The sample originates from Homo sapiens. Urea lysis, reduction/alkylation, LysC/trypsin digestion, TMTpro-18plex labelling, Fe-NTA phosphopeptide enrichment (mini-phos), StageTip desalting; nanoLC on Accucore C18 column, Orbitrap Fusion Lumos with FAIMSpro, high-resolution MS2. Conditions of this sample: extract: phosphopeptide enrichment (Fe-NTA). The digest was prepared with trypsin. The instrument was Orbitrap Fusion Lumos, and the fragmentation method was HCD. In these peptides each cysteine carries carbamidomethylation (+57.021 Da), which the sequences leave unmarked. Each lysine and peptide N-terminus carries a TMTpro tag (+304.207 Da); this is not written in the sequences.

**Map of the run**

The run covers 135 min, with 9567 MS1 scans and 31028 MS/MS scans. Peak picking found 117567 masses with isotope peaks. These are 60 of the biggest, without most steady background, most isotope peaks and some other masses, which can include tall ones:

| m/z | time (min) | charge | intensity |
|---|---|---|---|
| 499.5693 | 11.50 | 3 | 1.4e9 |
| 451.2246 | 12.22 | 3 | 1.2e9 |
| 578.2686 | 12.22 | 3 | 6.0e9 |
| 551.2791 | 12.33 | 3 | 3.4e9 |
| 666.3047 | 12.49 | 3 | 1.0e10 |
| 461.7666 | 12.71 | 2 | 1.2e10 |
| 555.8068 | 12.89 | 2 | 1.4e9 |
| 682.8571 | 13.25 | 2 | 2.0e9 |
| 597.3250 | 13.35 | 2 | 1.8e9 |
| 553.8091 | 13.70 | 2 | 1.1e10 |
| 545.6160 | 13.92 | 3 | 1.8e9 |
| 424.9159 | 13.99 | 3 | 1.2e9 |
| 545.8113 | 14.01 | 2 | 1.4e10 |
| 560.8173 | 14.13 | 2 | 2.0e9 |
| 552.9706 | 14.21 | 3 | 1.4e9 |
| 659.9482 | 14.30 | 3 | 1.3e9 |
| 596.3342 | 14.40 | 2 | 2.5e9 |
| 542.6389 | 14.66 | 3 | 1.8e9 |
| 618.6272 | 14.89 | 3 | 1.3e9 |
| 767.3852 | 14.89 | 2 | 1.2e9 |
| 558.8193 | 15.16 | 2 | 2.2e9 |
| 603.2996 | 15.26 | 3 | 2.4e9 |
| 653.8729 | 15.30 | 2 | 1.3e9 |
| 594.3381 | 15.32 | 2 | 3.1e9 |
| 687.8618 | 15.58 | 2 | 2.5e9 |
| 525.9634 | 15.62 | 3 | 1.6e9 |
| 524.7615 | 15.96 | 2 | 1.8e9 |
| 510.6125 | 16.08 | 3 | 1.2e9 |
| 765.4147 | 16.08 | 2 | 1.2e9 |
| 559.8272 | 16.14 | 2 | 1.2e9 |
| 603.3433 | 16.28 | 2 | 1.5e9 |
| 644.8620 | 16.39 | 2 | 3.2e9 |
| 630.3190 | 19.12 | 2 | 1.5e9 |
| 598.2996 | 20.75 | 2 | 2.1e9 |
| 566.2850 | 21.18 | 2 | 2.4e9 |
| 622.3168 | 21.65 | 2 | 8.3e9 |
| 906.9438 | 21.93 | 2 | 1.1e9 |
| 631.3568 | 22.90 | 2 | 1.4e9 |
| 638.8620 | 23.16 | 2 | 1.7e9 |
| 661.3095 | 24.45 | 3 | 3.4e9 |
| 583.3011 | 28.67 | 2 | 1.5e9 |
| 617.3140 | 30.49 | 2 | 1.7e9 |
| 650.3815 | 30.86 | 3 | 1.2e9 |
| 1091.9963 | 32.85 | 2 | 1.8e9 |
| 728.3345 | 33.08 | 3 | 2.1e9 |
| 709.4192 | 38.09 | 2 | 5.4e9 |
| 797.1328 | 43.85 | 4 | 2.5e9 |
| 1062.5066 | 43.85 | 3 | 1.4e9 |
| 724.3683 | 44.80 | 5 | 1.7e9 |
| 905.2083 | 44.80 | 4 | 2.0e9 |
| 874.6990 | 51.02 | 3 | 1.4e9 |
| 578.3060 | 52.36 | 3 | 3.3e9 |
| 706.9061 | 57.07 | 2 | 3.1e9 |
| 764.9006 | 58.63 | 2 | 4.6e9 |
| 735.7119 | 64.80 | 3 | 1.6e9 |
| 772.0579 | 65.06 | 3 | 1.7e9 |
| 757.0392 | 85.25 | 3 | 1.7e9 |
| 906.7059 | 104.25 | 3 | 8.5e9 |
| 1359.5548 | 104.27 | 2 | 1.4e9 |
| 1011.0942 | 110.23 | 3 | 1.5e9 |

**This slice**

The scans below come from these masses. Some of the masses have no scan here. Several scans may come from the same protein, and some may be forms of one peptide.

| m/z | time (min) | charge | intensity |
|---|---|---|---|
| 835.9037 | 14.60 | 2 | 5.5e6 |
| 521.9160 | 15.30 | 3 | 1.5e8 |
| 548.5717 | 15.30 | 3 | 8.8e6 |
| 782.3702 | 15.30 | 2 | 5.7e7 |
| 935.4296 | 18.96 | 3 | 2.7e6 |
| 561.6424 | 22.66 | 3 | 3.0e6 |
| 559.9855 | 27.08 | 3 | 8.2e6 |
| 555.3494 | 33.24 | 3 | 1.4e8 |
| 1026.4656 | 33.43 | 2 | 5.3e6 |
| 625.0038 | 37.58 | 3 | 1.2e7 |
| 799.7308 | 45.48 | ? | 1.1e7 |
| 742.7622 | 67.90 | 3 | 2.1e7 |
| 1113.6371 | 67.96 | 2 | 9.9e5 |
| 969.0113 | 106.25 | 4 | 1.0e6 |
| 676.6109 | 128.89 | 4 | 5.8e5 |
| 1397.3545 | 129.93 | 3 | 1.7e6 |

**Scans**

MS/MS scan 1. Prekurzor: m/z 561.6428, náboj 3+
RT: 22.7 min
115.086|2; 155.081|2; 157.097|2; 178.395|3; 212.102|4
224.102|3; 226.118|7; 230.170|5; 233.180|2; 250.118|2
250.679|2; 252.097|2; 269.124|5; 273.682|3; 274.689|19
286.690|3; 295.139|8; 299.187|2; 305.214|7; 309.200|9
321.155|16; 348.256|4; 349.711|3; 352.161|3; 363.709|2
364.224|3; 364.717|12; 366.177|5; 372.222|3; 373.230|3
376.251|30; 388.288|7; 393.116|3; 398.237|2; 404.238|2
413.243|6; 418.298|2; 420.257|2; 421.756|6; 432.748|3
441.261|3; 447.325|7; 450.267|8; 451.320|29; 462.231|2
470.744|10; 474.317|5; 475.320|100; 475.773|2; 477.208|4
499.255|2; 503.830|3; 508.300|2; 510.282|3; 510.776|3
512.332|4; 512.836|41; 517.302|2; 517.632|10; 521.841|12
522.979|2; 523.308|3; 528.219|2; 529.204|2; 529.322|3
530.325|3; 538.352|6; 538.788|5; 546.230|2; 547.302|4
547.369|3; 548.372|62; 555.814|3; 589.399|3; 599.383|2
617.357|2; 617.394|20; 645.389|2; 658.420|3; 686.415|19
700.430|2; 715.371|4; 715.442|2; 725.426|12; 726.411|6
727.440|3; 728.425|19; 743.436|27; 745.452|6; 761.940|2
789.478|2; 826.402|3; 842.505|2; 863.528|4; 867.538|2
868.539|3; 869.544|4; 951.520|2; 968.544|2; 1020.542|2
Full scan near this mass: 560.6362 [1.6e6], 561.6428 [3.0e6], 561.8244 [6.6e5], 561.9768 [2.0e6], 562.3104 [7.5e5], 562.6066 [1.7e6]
Proposed sequence: AVPNGPQS(ph)PK, probability 99%
Source protein: Formin-binding protein 1 (FNBP1, Q96RU3)
Marked peaks:
- int. GP, 155.08
- int. PN, 212.10
- int. PQ, 226.12
- int. PNG, 269.12
- y2(2+), 274.69
- tag ion, 305.21
- y3-H3PO4(2+), 309.20
- a1, 348.26
- int. PNGP, 366.18
- y4-H3PO4(2+), 373.23
- b1, 376.25
- int. PQS(ph), 393.12
- y5-H3PO4(2+), 421.76
- a2, 447.33
- y6-H3PO4(2+), 450.27
- y1, 451.32
- y5-NH3(2+), 462.23
- y5(2+), 470.74
- b2, 475.32
- y6(2+), 499.26
- y2, 548.37
- y8-H3PO4(2+), 555.81
- y3-H3PO4, 617.39
- a4, 658.42
- b4, 686.42
- y3, 715.37
- a5, 715.44
- b5-H2O, 725.43
- b5-NH3, 726.41
- b5, 743.44
- y4-H3PO4, 745.45
- y4-NH3, 826.40
- y5-H3PO4, 842.51
- b7-NH3, 951.52
- b7, 968.54

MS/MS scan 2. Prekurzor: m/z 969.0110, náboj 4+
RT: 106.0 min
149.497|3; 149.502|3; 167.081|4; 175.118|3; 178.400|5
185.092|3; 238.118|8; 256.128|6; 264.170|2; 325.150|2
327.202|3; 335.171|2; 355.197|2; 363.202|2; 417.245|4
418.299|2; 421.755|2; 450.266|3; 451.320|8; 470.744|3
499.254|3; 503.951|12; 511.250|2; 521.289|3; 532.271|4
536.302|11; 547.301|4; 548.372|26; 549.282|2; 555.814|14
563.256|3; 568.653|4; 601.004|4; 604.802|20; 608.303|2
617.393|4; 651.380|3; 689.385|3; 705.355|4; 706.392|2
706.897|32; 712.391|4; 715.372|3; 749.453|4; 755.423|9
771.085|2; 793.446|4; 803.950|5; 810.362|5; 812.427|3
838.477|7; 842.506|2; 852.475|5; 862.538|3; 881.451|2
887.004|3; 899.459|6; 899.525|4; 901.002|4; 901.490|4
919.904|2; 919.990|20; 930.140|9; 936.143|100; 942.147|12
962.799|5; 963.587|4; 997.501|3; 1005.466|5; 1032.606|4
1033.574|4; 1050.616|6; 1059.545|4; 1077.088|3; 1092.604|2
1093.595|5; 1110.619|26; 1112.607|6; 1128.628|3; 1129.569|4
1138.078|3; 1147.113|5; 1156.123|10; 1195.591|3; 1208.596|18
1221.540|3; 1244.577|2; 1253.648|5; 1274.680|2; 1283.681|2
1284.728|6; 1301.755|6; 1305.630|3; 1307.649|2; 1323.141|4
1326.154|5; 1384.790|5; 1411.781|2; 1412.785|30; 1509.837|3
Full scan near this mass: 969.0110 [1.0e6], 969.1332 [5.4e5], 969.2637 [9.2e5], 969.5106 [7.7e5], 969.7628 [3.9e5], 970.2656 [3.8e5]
Compared with scan 1, this peptide measures about 2190.11 Da heavier. Recurring here: that scan's y1, y2, y3, y5(2+) and y6(2+).
Proposed sequence: LMSLLTSPHQPPPPPPASASPSAVPNGPQS(ph)PK, probability 99%
Source protein: Formin-binding protein 1 (FNBP1, Q96RU3)
Marked peaks:
- int. SP-H2O, 167.08
- int. SP, 185.09
- int. PAS-H2O, 238.12
- int. PAS, 256.13
- int. PSAV, 355.20
- int. PPPA, 363.20
- b1, 418.30
- y5-H3PO4(2+), 421.76
- y6-H3PO4(2+), 450.27
- y1, 451.32
- y5(2+), 470.74
- y6(2+), 499.25
- int. PPASAS, 511.25
- y2, 548.37
- y8-H3PO4(2+), 555.81
- y8(2+), 604.80
- y3-H3PO4, 617.39
- b10(2+), 706.90
- y3, 715.37
- b4, 749.45
- b11(2+), 755.42
- b12(2+), 803.95
- y5-H3PO4, 842.51
- b13(2+), 852.48
- b5, 862.54
- y6-H3PO4, 899.53
- b14(2+), 901.00
- b6, 963.59
- y6, 997.50
- b7-H2O, 1032.61
- b17(2+), 1033.57
- b7, 1050.62
- b18(2+), 1077.09
- y8-H3PO4, 1110.62
- b19(2+), 1112.61
- b20-H2O(2+), 1147.11
- b20(2+), 1156.12
- y8, 1208.60
- b23-H2O(2+), 1274.68
- b23(2+), 1283.68
- b9, 1284.73
- a10, 1384.79
- b10, 1412.79
- b11, 1509.84

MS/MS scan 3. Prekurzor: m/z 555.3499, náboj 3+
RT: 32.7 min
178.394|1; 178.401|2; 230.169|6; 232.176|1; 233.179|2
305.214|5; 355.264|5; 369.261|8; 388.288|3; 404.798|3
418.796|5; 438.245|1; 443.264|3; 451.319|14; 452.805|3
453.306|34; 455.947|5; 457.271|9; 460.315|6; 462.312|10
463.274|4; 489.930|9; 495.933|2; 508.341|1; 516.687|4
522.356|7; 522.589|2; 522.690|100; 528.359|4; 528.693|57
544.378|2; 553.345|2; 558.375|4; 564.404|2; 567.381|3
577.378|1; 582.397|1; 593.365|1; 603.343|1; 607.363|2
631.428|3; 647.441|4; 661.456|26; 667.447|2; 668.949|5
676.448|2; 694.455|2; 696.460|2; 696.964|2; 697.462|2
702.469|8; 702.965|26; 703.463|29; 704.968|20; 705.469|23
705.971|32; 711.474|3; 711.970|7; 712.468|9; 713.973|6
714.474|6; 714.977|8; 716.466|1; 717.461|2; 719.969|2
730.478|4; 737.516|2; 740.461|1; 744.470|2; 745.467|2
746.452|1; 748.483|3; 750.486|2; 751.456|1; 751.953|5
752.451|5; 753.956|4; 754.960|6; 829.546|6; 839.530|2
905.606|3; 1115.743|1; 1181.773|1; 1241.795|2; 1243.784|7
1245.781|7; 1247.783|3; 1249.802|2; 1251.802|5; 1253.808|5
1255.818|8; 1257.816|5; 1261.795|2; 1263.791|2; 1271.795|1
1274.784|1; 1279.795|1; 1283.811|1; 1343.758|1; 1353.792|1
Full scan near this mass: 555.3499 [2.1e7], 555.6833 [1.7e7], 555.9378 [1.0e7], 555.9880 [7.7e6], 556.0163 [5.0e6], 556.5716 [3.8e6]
Proposed sequence: unassigned

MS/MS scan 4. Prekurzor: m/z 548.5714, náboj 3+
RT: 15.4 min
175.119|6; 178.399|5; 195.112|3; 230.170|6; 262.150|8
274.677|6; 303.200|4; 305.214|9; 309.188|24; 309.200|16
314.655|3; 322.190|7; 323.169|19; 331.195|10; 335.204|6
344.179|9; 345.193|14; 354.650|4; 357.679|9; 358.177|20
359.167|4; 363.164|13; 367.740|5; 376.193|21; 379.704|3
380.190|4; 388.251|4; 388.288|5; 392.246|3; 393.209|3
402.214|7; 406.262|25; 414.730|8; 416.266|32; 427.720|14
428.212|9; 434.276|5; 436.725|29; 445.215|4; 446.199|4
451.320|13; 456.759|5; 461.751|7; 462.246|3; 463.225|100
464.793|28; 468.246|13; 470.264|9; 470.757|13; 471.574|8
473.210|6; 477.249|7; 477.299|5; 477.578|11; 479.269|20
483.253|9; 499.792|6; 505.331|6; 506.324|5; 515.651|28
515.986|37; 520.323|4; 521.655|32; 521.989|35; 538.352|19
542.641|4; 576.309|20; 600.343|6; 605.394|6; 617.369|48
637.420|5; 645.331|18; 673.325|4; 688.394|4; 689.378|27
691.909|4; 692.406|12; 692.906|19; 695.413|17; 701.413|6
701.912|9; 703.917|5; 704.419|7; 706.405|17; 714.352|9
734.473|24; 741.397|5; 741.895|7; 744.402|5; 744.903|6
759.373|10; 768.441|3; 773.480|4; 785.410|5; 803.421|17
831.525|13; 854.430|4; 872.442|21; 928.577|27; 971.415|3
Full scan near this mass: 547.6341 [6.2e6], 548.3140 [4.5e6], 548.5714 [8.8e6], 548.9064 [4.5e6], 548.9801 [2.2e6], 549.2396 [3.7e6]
Proposed sequence: TVS(ph)DNS(ph)LSNSR, probability 99%
Source protein: Formin-binding protein 1 (FNBP1, Q96RU3)
Marked peaks:
- y1, 175.12
- y2, 262.15
- tag ion, 305.21
- y6-H3PO4(2+), 323.17
- y3-NH3, 359.17
- y3, 376.19
- y7-H3PO4(2+), 380.19
- b1, 406.26
- y4-H2O, 445.22
- y4-NH3, 446.20
- y4, 463.23
- b2, 505.33
- y5, 576.31
- y6-H3PO4, 645.33
- b4-H3PO4, 689.38
- y7-H3PO4, 759.37
- b5-H3PO4, 803.42

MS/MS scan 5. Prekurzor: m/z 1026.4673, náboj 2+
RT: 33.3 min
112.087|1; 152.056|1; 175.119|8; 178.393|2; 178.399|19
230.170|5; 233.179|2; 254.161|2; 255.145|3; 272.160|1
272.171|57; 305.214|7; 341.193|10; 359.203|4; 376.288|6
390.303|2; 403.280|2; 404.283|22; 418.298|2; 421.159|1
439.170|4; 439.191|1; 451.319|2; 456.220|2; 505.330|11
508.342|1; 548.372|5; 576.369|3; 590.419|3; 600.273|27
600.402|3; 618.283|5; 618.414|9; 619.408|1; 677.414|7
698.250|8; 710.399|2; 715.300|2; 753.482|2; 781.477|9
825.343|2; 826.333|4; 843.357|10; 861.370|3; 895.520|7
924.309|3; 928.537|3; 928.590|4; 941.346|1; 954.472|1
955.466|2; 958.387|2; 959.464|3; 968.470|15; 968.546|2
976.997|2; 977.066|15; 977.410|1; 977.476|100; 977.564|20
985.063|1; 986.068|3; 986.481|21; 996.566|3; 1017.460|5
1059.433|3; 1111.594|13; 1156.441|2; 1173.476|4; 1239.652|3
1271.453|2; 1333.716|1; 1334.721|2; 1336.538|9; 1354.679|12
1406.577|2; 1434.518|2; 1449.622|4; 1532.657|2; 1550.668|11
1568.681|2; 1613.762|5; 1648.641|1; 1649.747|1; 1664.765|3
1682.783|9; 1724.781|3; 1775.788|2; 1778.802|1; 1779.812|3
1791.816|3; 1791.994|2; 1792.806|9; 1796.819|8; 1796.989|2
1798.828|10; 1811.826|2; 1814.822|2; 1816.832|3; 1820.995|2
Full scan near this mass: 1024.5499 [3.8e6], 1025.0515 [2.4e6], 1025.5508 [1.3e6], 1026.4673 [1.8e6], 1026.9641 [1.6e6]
Proposed sequence: VTLYNTDQDGSDS(ph)PR, probability 99%
Source protein: Forkhead box protein J3 (FOXJ3, Q9UPW0)
Marked peaks:
- immonium R-NH3, 112.09
- y1, 175.12
- y2-H2O, 254.16
- y2-NH3, 255.15
- y2, 272.17
- tag ion, 305.21
- y3-H3PO4, 341.19
- a1, 376.29
- b1, 404.28
- y3-H2O, 421.16
- y3, 439.17
- y4-H3PO4, 456.22
- b2, 505.33
- a3, 590.42
- y6-H3PO4, 600.27
- b3-H2O, 600.40
- b3, 618.41
- y6, 698.25
- y7-H3PO4, 715.30
- a4, 753.48
- b4, 781.48
- y8-H3PO4, 843.36
- b5, 895.52
- y8-NH3, 924.31
- y9-H3PO4, 958.39
- parent-H3PO4(2+), 977.48
- b6, 996.57
- parent-H2O(2+), 1017.46
- y10-H3PO4, 1059.43
- b7, 1111.59
- y11-H3PO4, 1173.48
- b8, 1239.65
- y11, 1271.45
- y12-H3PO4, 1336.54
- b9, 1354.68
- y12, 1434.52
- y13-H3PO4, 1449.62
- y14-H3PO4, 1550.67
- b12, 1613.76
- y14, 1648.64
- b13-H3PO4, 1682.78

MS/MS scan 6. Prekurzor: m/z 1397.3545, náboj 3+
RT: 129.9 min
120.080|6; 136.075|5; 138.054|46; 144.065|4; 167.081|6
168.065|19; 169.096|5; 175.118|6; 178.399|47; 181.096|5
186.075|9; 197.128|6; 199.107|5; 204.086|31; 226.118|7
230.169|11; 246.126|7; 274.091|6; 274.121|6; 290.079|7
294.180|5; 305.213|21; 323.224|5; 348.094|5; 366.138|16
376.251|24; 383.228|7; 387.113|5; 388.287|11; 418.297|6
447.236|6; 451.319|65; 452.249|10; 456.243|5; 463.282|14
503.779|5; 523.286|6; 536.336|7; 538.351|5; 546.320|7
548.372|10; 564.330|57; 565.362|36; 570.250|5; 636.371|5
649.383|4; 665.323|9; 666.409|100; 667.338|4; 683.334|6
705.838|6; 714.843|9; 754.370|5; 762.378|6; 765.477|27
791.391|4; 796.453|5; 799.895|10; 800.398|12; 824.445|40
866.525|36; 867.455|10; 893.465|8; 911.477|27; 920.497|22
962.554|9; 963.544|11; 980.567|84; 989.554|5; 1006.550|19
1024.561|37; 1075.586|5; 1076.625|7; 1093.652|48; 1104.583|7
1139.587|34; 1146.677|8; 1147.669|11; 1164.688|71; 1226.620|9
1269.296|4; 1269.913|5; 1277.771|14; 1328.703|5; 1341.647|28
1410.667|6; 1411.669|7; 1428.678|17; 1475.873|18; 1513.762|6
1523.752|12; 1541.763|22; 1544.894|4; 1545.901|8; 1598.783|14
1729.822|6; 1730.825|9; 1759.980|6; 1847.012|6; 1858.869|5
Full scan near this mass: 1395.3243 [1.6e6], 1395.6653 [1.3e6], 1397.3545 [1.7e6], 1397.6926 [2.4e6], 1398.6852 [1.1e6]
Proposed sequence: ASTPYSIDSDSLGMECIISGSAS(ph)PTLAINTVTNK via the M+1 peak, probability 90% / ASTPYSIDSDSLGMECIISGS(ph)ASPTLAINTVTNK via the M+1 peak, probability 5%
The peaks do not settle the modification site.
Source protein: Forkhead box protein J3 (FOXJ3, Q9UPW0)
Marked peaks (top candidate):
- immonium Y, 136.08
- int. TP-H2O, 181.10
- int. TP, 199.11
- int. CI-CO, 246.13
- int. CI, 274.12
- int. EC, 290.08
- tag ion, 305.21
- b1, 376.25
- int. PTLA, 383.23
- y1, 451.32
- b2, 463.28
- a3, 536.34
- b3-H2O, 546.32
- b3, 564.33
- y2, 565.36
- y3-NH3, 649.38
- y3, 666.41
- y4, 765.48
- a5, 796.45
- b5, 824.45
- y5, 866.53
- b6-H2O, 893.47
- b6, 911.48
- y6-H2O, 962.55
- y6-NH3, 963.54
- y6, 980.57
- b7-H2O, 1006.55
- b7, 1024.56
- y7-NH3, 1076.63
- y7, 1093.65
- b8, 1139.59
- y8-H2O, 1146.68
- y8-NH3, 1147.67
- y8, 1164.69
- b9, 1226.62
- y9, 1277.77
- b10, 1341.65
- b11-H2O, 1410.67
- b11-H2O+i, 1411.67
- b11, 1428.68
- y11, 1475.87
- a12, 1513.76
- b12-H2O, 1523.75
- b12, 1541.76
- y12-H3PO4, 1544.89
- y12-H3PO4+i, 1545.90
- b13, 1598.78
- b14, 1729.82
- b14+i, 1730.83
- y15-H3PO4, 1759.98
- y16-H3PO4, 1847.01
- b15, 1858.87

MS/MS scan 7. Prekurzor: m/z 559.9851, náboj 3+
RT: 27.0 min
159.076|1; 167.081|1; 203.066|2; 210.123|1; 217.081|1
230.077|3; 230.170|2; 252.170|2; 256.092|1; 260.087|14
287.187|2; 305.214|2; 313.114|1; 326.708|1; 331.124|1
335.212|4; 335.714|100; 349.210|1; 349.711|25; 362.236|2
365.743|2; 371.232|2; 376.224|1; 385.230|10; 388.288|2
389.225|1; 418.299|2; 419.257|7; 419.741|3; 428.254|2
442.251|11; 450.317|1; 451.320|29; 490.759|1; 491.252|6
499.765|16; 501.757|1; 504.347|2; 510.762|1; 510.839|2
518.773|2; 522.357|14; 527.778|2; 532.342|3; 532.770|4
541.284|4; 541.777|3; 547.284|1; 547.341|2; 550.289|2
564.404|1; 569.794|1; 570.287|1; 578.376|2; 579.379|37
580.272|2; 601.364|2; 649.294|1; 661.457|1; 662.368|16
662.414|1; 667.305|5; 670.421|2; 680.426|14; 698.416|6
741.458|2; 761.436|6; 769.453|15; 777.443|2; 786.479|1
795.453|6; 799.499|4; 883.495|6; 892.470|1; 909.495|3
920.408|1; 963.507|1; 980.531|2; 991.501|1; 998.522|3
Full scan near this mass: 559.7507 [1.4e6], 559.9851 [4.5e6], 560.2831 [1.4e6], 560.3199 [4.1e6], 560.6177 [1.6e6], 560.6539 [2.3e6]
Proposed sequence: GGLS(-h2o)PANDTGAK, probability 90%
Source protein: Glycylpeptide N-tetradecanoyltransferase 1 (NMT1, P30419)
Marked peaks:
- tag ion, 305.21
- int. NDT-H2O, 313.11
- int. NDT, 331.12
- b1, 362.24
- y5-H2O(2+), 389.23
- b2, 419.26
- y1, 451.32
- a3, 504.35
- y2, 522.36
- b3, 532.34
- y3, 579.38
- b4, 601.36
- y4-H2O, 662.41
- a5, 670.42
- y4, 680.43
- b5, 698.42
- a6, 741.46
- b6, 769.45
- y5-H2O, 777.44
- y5, 795.45
- b7, 883.50
- y6-NH3, 892.47
- y6, 909.50
- y7-NH3, 963.51
- y7, 980.53
- b8, 998.52

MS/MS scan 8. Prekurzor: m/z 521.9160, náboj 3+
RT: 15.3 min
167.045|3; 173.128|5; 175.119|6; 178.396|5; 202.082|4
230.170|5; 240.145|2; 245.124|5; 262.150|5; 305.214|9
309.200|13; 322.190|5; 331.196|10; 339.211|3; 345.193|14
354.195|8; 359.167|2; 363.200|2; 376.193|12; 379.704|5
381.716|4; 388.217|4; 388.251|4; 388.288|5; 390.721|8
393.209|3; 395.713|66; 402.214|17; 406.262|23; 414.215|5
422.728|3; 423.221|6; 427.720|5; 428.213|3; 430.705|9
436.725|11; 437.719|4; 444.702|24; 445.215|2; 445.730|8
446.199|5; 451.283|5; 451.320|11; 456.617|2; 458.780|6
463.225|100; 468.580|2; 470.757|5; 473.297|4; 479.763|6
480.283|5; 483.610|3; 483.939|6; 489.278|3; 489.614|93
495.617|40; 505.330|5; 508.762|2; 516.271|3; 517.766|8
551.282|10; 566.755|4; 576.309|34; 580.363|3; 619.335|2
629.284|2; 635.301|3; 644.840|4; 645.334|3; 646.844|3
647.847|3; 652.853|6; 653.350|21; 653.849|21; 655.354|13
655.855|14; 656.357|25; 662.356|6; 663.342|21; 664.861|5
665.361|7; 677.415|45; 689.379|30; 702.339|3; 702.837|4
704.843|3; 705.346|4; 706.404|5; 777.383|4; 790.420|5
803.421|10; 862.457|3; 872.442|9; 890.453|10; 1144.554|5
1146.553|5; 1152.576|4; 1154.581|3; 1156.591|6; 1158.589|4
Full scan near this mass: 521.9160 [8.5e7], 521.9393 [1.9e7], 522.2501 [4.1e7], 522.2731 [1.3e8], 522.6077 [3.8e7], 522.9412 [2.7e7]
Against scan 4, the neutral mass is about 79.97 Da lighter. The peaks in common include that scan's b1, b2, y1, y2, y3, y4 and y5.
Proposed sequence: TVS(ph)DNSLSNSR, probability 99%
Source protein: Formin-binding protein 1 (FNBP1, Q96RU3)
Marked peaks:
- y1, 175.12
- y2-NH3, 245.12
- y2, 262.15
- tag ion, 305.21
- y3-NH3, 359.17
- y3, 376.19
- b1, 406.26
- y4-H2O, 445.22
- y4-NH3, 446.20
- y4, 463.23
- b2, 505.33
- y5, 576.31
- y6-H2O, 645.33
- y6, 663.34
- b4-H3PO4, 689.38
- y7, 777.38
- b5-H3PO4, 803.42
- b6-H3PO4, 890.45

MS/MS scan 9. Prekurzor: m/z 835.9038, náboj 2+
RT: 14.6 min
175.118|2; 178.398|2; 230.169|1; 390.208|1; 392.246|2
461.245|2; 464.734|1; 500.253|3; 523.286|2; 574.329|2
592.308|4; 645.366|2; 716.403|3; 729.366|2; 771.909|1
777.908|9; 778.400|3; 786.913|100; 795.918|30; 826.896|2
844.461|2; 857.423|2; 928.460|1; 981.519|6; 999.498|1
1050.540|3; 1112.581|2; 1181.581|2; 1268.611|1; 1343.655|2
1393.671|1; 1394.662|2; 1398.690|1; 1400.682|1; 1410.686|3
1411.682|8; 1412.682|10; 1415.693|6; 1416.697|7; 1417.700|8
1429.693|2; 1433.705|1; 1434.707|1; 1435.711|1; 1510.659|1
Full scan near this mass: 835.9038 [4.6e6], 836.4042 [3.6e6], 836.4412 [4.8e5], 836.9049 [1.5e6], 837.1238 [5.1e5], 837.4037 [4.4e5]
Proposed sequence: SMS(ph)HQAAIASQR, probability 99%
Source protein: Vacuolar protein sorting-associated protein 26B (VPS26B, Q4G0F5)
Marked peaks:
- y1, 175.12
- y3, 390.21
- b1, 392.25
- y4, 461.25
- b6-H3PO4(2+), 464.73
- b7-H3PO4(2+), 500.25
- b2, 523.29
- y5, 574.33
- b3-H3PO4, 592.31
- y6, 645.37
- y7, 716.40
- b4-H3PO4, 729.37
- parent-H3PO4(2+), 786.91
- parent-H2O(2+), 826.90
- y8, 844.46
- b5-H3PO4, 857.42
- b6-H3PO4, 928.46
- y9, 981.52
- b7-H3PO4, 999.50
- y10-H3PO4, 1050.54
- b8-H3PO4, 1112.58
- y11-H3PO4, 1181.58

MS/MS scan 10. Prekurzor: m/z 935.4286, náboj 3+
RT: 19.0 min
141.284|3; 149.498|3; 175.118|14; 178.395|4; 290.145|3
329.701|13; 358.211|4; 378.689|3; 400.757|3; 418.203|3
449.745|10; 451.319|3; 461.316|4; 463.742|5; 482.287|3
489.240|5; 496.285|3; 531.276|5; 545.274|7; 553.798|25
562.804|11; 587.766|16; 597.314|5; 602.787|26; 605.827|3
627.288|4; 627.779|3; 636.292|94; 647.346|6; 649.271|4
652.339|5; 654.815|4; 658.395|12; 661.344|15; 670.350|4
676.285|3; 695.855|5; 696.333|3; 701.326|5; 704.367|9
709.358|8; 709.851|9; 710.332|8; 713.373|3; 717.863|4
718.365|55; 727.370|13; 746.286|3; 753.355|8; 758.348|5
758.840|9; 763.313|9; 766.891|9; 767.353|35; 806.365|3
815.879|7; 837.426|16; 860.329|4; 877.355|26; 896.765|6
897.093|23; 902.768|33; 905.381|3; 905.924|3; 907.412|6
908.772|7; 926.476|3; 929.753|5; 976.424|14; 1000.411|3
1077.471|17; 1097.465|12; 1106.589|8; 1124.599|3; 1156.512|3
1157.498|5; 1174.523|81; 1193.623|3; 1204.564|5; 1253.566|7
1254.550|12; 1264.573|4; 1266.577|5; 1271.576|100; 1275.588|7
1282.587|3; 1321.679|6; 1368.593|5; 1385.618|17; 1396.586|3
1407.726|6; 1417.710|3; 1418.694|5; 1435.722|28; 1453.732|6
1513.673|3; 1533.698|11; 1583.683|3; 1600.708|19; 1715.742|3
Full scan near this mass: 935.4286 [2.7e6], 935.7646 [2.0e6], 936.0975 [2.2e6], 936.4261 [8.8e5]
Proposed sequence: RQS(ph)GLYDSQNPPTVNNCAQDR, probability 99%
Source protein: Formin-binding protein 1 (FNBP1, Q96RU3)
Marked peaks:
- y1, 175.12
- y2, 290.15
- b3-H3PO4(2+), 329.70
- b4-H3PO4(2+), 358.21
- b3(2+), 378.69
- y3, 418.20
- b1, 461.32
- b5(2+), 463.74
- y4, 489.24
- b6-H3PO4(2+), 496.29
- b6(2+), 545.27
- b7-H3PO4(2+), 553.80
- y10(2+), 587.77
- b8-H3PO4(2+), 597.31
- b7(2+), 602.79
- y11-H2O(2+), 627.29
- y11-NH3(2+), 627.78
- y11(2+), 636.29
- y5, 649.27
- b3-H3PO4, 658.40
- b9-H3PO4(2+), 661.34
- b9-H2O(2+), 701.33
- b9(2+), 710.33
- b10-H3PO4(2+), 718.37
- y6-NH3, 746.29
- b10-H2O(2+), 758.35
- b10-NH3(2+), 758.84
- y6, 763.31
- b11-H3PO4(2+), 766.89
- b10(2+), 767.35
- b11(2+), 815.88
- y7-NH3, 860.33
- y7, 877.36
- parent-H3PO4(3+), 902.77
- b13-H2O(2+), 905.92
- b5, 926.48
- parent-NH3(3+), 929.75
- y8, 976.42
- y9, 1077.47
- b7-H3PO4, 1106.59
- y10-H2O, 1156.51
- y10-NH3, 1157.50
- y10, 1174.52
- b8-H3PO4, 1193.62
- b7, 1204.56
- y11-H2O, 1253.57
- y11-NH3, 1254.55
- y11, 1271.58
- b9-H3PO4, 1321.68
- y12-NH3, 1368.59
- y12, 1385.62
- b10-H3PO4, 1435.72
- y13, 1513.67
- b10, 1533.70
- y14-NH3, 1583.68
- y14, 1600.71
- y15, 1715.74

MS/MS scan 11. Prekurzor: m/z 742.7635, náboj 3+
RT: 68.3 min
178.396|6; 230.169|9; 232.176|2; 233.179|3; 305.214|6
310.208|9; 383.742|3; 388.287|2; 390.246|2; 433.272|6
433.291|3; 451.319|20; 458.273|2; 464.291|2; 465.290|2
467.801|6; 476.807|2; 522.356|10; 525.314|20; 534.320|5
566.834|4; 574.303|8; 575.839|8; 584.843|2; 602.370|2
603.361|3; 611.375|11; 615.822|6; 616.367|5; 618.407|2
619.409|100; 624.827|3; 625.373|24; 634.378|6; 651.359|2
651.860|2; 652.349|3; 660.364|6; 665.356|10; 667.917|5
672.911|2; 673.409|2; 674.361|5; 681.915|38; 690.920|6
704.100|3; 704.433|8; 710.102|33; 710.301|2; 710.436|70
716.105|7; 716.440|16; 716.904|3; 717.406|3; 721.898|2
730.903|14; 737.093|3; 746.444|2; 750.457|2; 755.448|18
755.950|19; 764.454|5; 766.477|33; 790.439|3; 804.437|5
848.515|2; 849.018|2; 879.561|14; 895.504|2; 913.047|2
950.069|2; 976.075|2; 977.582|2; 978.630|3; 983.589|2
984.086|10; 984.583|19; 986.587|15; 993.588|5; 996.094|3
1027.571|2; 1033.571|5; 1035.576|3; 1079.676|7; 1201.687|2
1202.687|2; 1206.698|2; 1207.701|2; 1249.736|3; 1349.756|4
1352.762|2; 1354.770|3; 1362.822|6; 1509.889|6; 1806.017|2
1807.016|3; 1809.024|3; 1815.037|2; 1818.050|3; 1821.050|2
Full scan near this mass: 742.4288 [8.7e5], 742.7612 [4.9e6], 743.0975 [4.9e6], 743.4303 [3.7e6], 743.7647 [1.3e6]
Proposed sequence: QKS(ph)DTVLFPAK, probability 99%
Source protein: Protein DBF4 homolog A (DBF4, Q9UBU7)
Marked peaks:
- tag ion, 305.21
- y3(2+), 310.21
- y4(2+), 383.74
- b1, 433.27
- b2(2+), 433.29
- y1, 451.32
- b3-H3PO4(2+), 467.80
- y2, 522.36
- b4-H3PO4(2+), 525.31
- b4(2+), 574.30
- b5-H3PO4(2+), 575.84
- b5-H2O(2+), 615.82
- y3, 619.41
- b5(2+), 624.83
- b6-H3PO4(2+), 625.37
- b6-H2O(2+), 665.36
- b6(2+), 674.36
- b7-H3PO4(2+), 681.92
- parent-H3PO4(3+), 710.10
- parent-H3PO4(3+)+i, 710.44
- b7-H2O(2+), 721.90
- b7(2+), 730.90
- b8-H3PO4(2+), 755.45
- b8-H3PO4(2+)+i, 755.95
- y4, 766.48
- b8(2+), 804.44
- y10-H3PO4(2+), 848.52
- y10-H3PO4(2+)+i, 849.02
- y5, 879.56
- y6, 978.63
- y7, 1079.68
- b6-H3PO4, 1249.74
- b7-H3PO4, 1362.82
- b8-H3PO4, 1509.89

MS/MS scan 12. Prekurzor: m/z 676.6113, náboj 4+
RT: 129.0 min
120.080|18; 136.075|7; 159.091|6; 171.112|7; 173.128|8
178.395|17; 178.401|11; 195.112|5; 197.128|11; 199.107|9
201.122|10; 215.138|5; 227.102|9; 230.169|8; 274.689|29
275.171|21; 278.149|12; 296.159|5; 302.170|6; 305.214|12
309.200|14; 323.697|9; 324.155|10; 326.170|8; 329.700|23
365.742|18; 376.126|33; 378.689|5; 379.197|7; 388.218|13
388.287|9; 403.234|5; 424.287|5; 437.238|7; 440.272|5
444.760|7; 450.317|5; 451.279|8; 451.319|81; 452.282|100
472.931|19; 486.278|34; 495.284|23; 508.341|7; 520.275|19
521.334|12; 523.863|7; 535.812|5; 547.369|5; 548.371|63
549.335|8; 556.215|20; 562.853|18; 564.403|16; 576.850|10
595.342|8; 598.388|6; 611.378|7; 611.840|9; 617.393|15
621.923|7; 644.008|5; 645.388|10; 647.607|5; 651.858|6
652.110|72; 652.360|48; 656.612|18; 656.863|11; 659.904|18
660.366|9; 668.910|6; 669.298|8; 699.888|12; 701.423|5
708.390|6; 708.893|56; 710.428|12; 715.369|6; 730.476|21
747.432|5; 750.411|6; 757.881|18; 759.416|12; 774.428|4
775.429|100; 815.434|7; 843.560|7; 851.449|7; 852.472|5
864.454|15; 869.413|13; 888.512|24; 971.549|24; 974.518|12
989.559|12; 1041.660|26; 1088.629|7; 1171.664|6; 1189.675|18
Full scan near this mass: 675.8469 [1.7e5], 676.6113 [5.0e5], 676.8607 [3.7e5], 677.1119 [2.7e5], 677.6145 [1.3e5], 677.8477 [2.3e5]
Proposed sequence: FPPEITVTPPT(ph)PTLLS(ph)PK, probability 99%
Source protein: Calcineurin-binding protein cabin-1 (CABIN1, Q9Y6J0)
Marked peaks:
- immonium F, 120.08
- int. TP-CO, 171.11
- int. TV-CO, 173.13
- int. PP, 195.11
- int. IT-H2O, 197.13
- int. TP, 199.11
- int. TV, 201.12
- int. IT, 215.14
- int. PE, 227.10
- y2(2+), 274.69
- int. TPP-H2O, 278.15
- int. TPP, 296.16
- int. TVT, 302.17
- tag ion, 305.21
- y3-H3PO4(2+), 309.20
- int. PPE, 324.16
- y4-H3PO4(2+), 365.74
- int. PPT(ph), 376.13
- a1, 424.29
- int. PPEI, 437.24
- y1, 451.32
- b1, 452.28
- a2, 521.33
- y2, 548.37
- b2, 549.34
- y8-H3PO4(2+), 611.84
- y3-H3PO4, 617.39
- y9-H3PO4(2+), 660.37
- y10-H3PO4(2+), 708.89
- y3, 715.37
- y4-H3PO4, 730.48
- a4, 747.43
- y10(2+), 757.88
- y11-H3PO4(2+), 759.42
- b4, 775.43
- y5-H3PO4, 843.56
- b5, 888.51
- b6-H2O, 971.55
- b6, 989.56
- y7-H3PO4, 1041.66
- b7, 1088.63
- b8-H2O, 1171.66
- b8, 1189.68

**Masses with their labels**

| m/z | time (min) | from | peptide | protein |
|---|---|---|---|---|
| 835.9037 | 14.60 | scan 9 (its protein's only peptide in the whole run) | SMS(ph)HQAAIASQR | VPS26B (rests on one peptide) |
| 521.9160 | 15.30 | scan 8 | TVS(ph)DNSLSNSR | FNBP1 |
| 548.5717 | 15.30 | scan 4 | TVS(ph)DNS(ph)LSNSR | FNBP1 |
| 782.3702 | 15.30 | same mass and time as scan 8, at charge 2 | TVS(ph)DNSLSNSR | FNBP1 |
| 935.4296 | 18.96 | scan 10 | RQS(ph)GLYDSQNPPTVNNCAQDR | FNBP1 |
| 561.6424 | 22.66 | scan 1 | AVPNGPQS(ph)PK | FNBP1 |
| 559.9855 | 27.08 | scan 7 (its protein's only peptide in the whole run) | GGLS(-h2o)PANDTGAK | NMT1 (rests on one peptide) |
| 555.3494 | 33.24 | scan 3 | unassigned | - |
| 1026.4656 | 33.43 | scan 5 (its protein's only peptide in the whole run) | VTLYNTDQDGSDS(ph)PR | FOXJ3 (rests on one peptide) |
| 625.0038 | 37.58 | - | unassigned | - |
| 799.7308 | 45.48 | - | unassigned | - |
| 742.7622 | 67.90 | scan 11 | QKS(ph)DTVLFPAK | DBF4 |
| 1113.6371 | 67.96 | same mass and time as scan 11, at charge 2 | QKS(ph)DTVLFPAK | DBF4 |
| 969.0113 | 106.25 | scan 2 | LMSLLTSPHQPPPPPPASASPSAVPNGPQS(ph)PK | FNBP1 |
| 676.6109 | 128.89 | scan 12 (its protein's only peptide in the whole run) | FPPEITVTPPT(ph)PTLLS(ph)PK | CABIN1 (rests on one peptide) |
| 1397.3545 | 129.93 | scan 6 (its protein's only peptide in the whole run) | ASTPYSIDSDSLGMECIISGSAS(ph)PTLAINTVTNK via the M+1 peak (site uncertain) | FOXJ3 (rests on one peptide) |

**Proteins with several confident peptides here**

- Scans 1, 2, 4, 8 and 10: 4 peptides of Formin-binding protein 1 (FNBP1, Q96RU3). These scans cover residues 294-304, 330-361 and 495-515 of its 617 residues.
- Scans 5 and 6: 2 peptides of Forkhead box protein J3 (FOXJ3, Q9UPW0). These scans cover residues 177-225 of its 622 residues.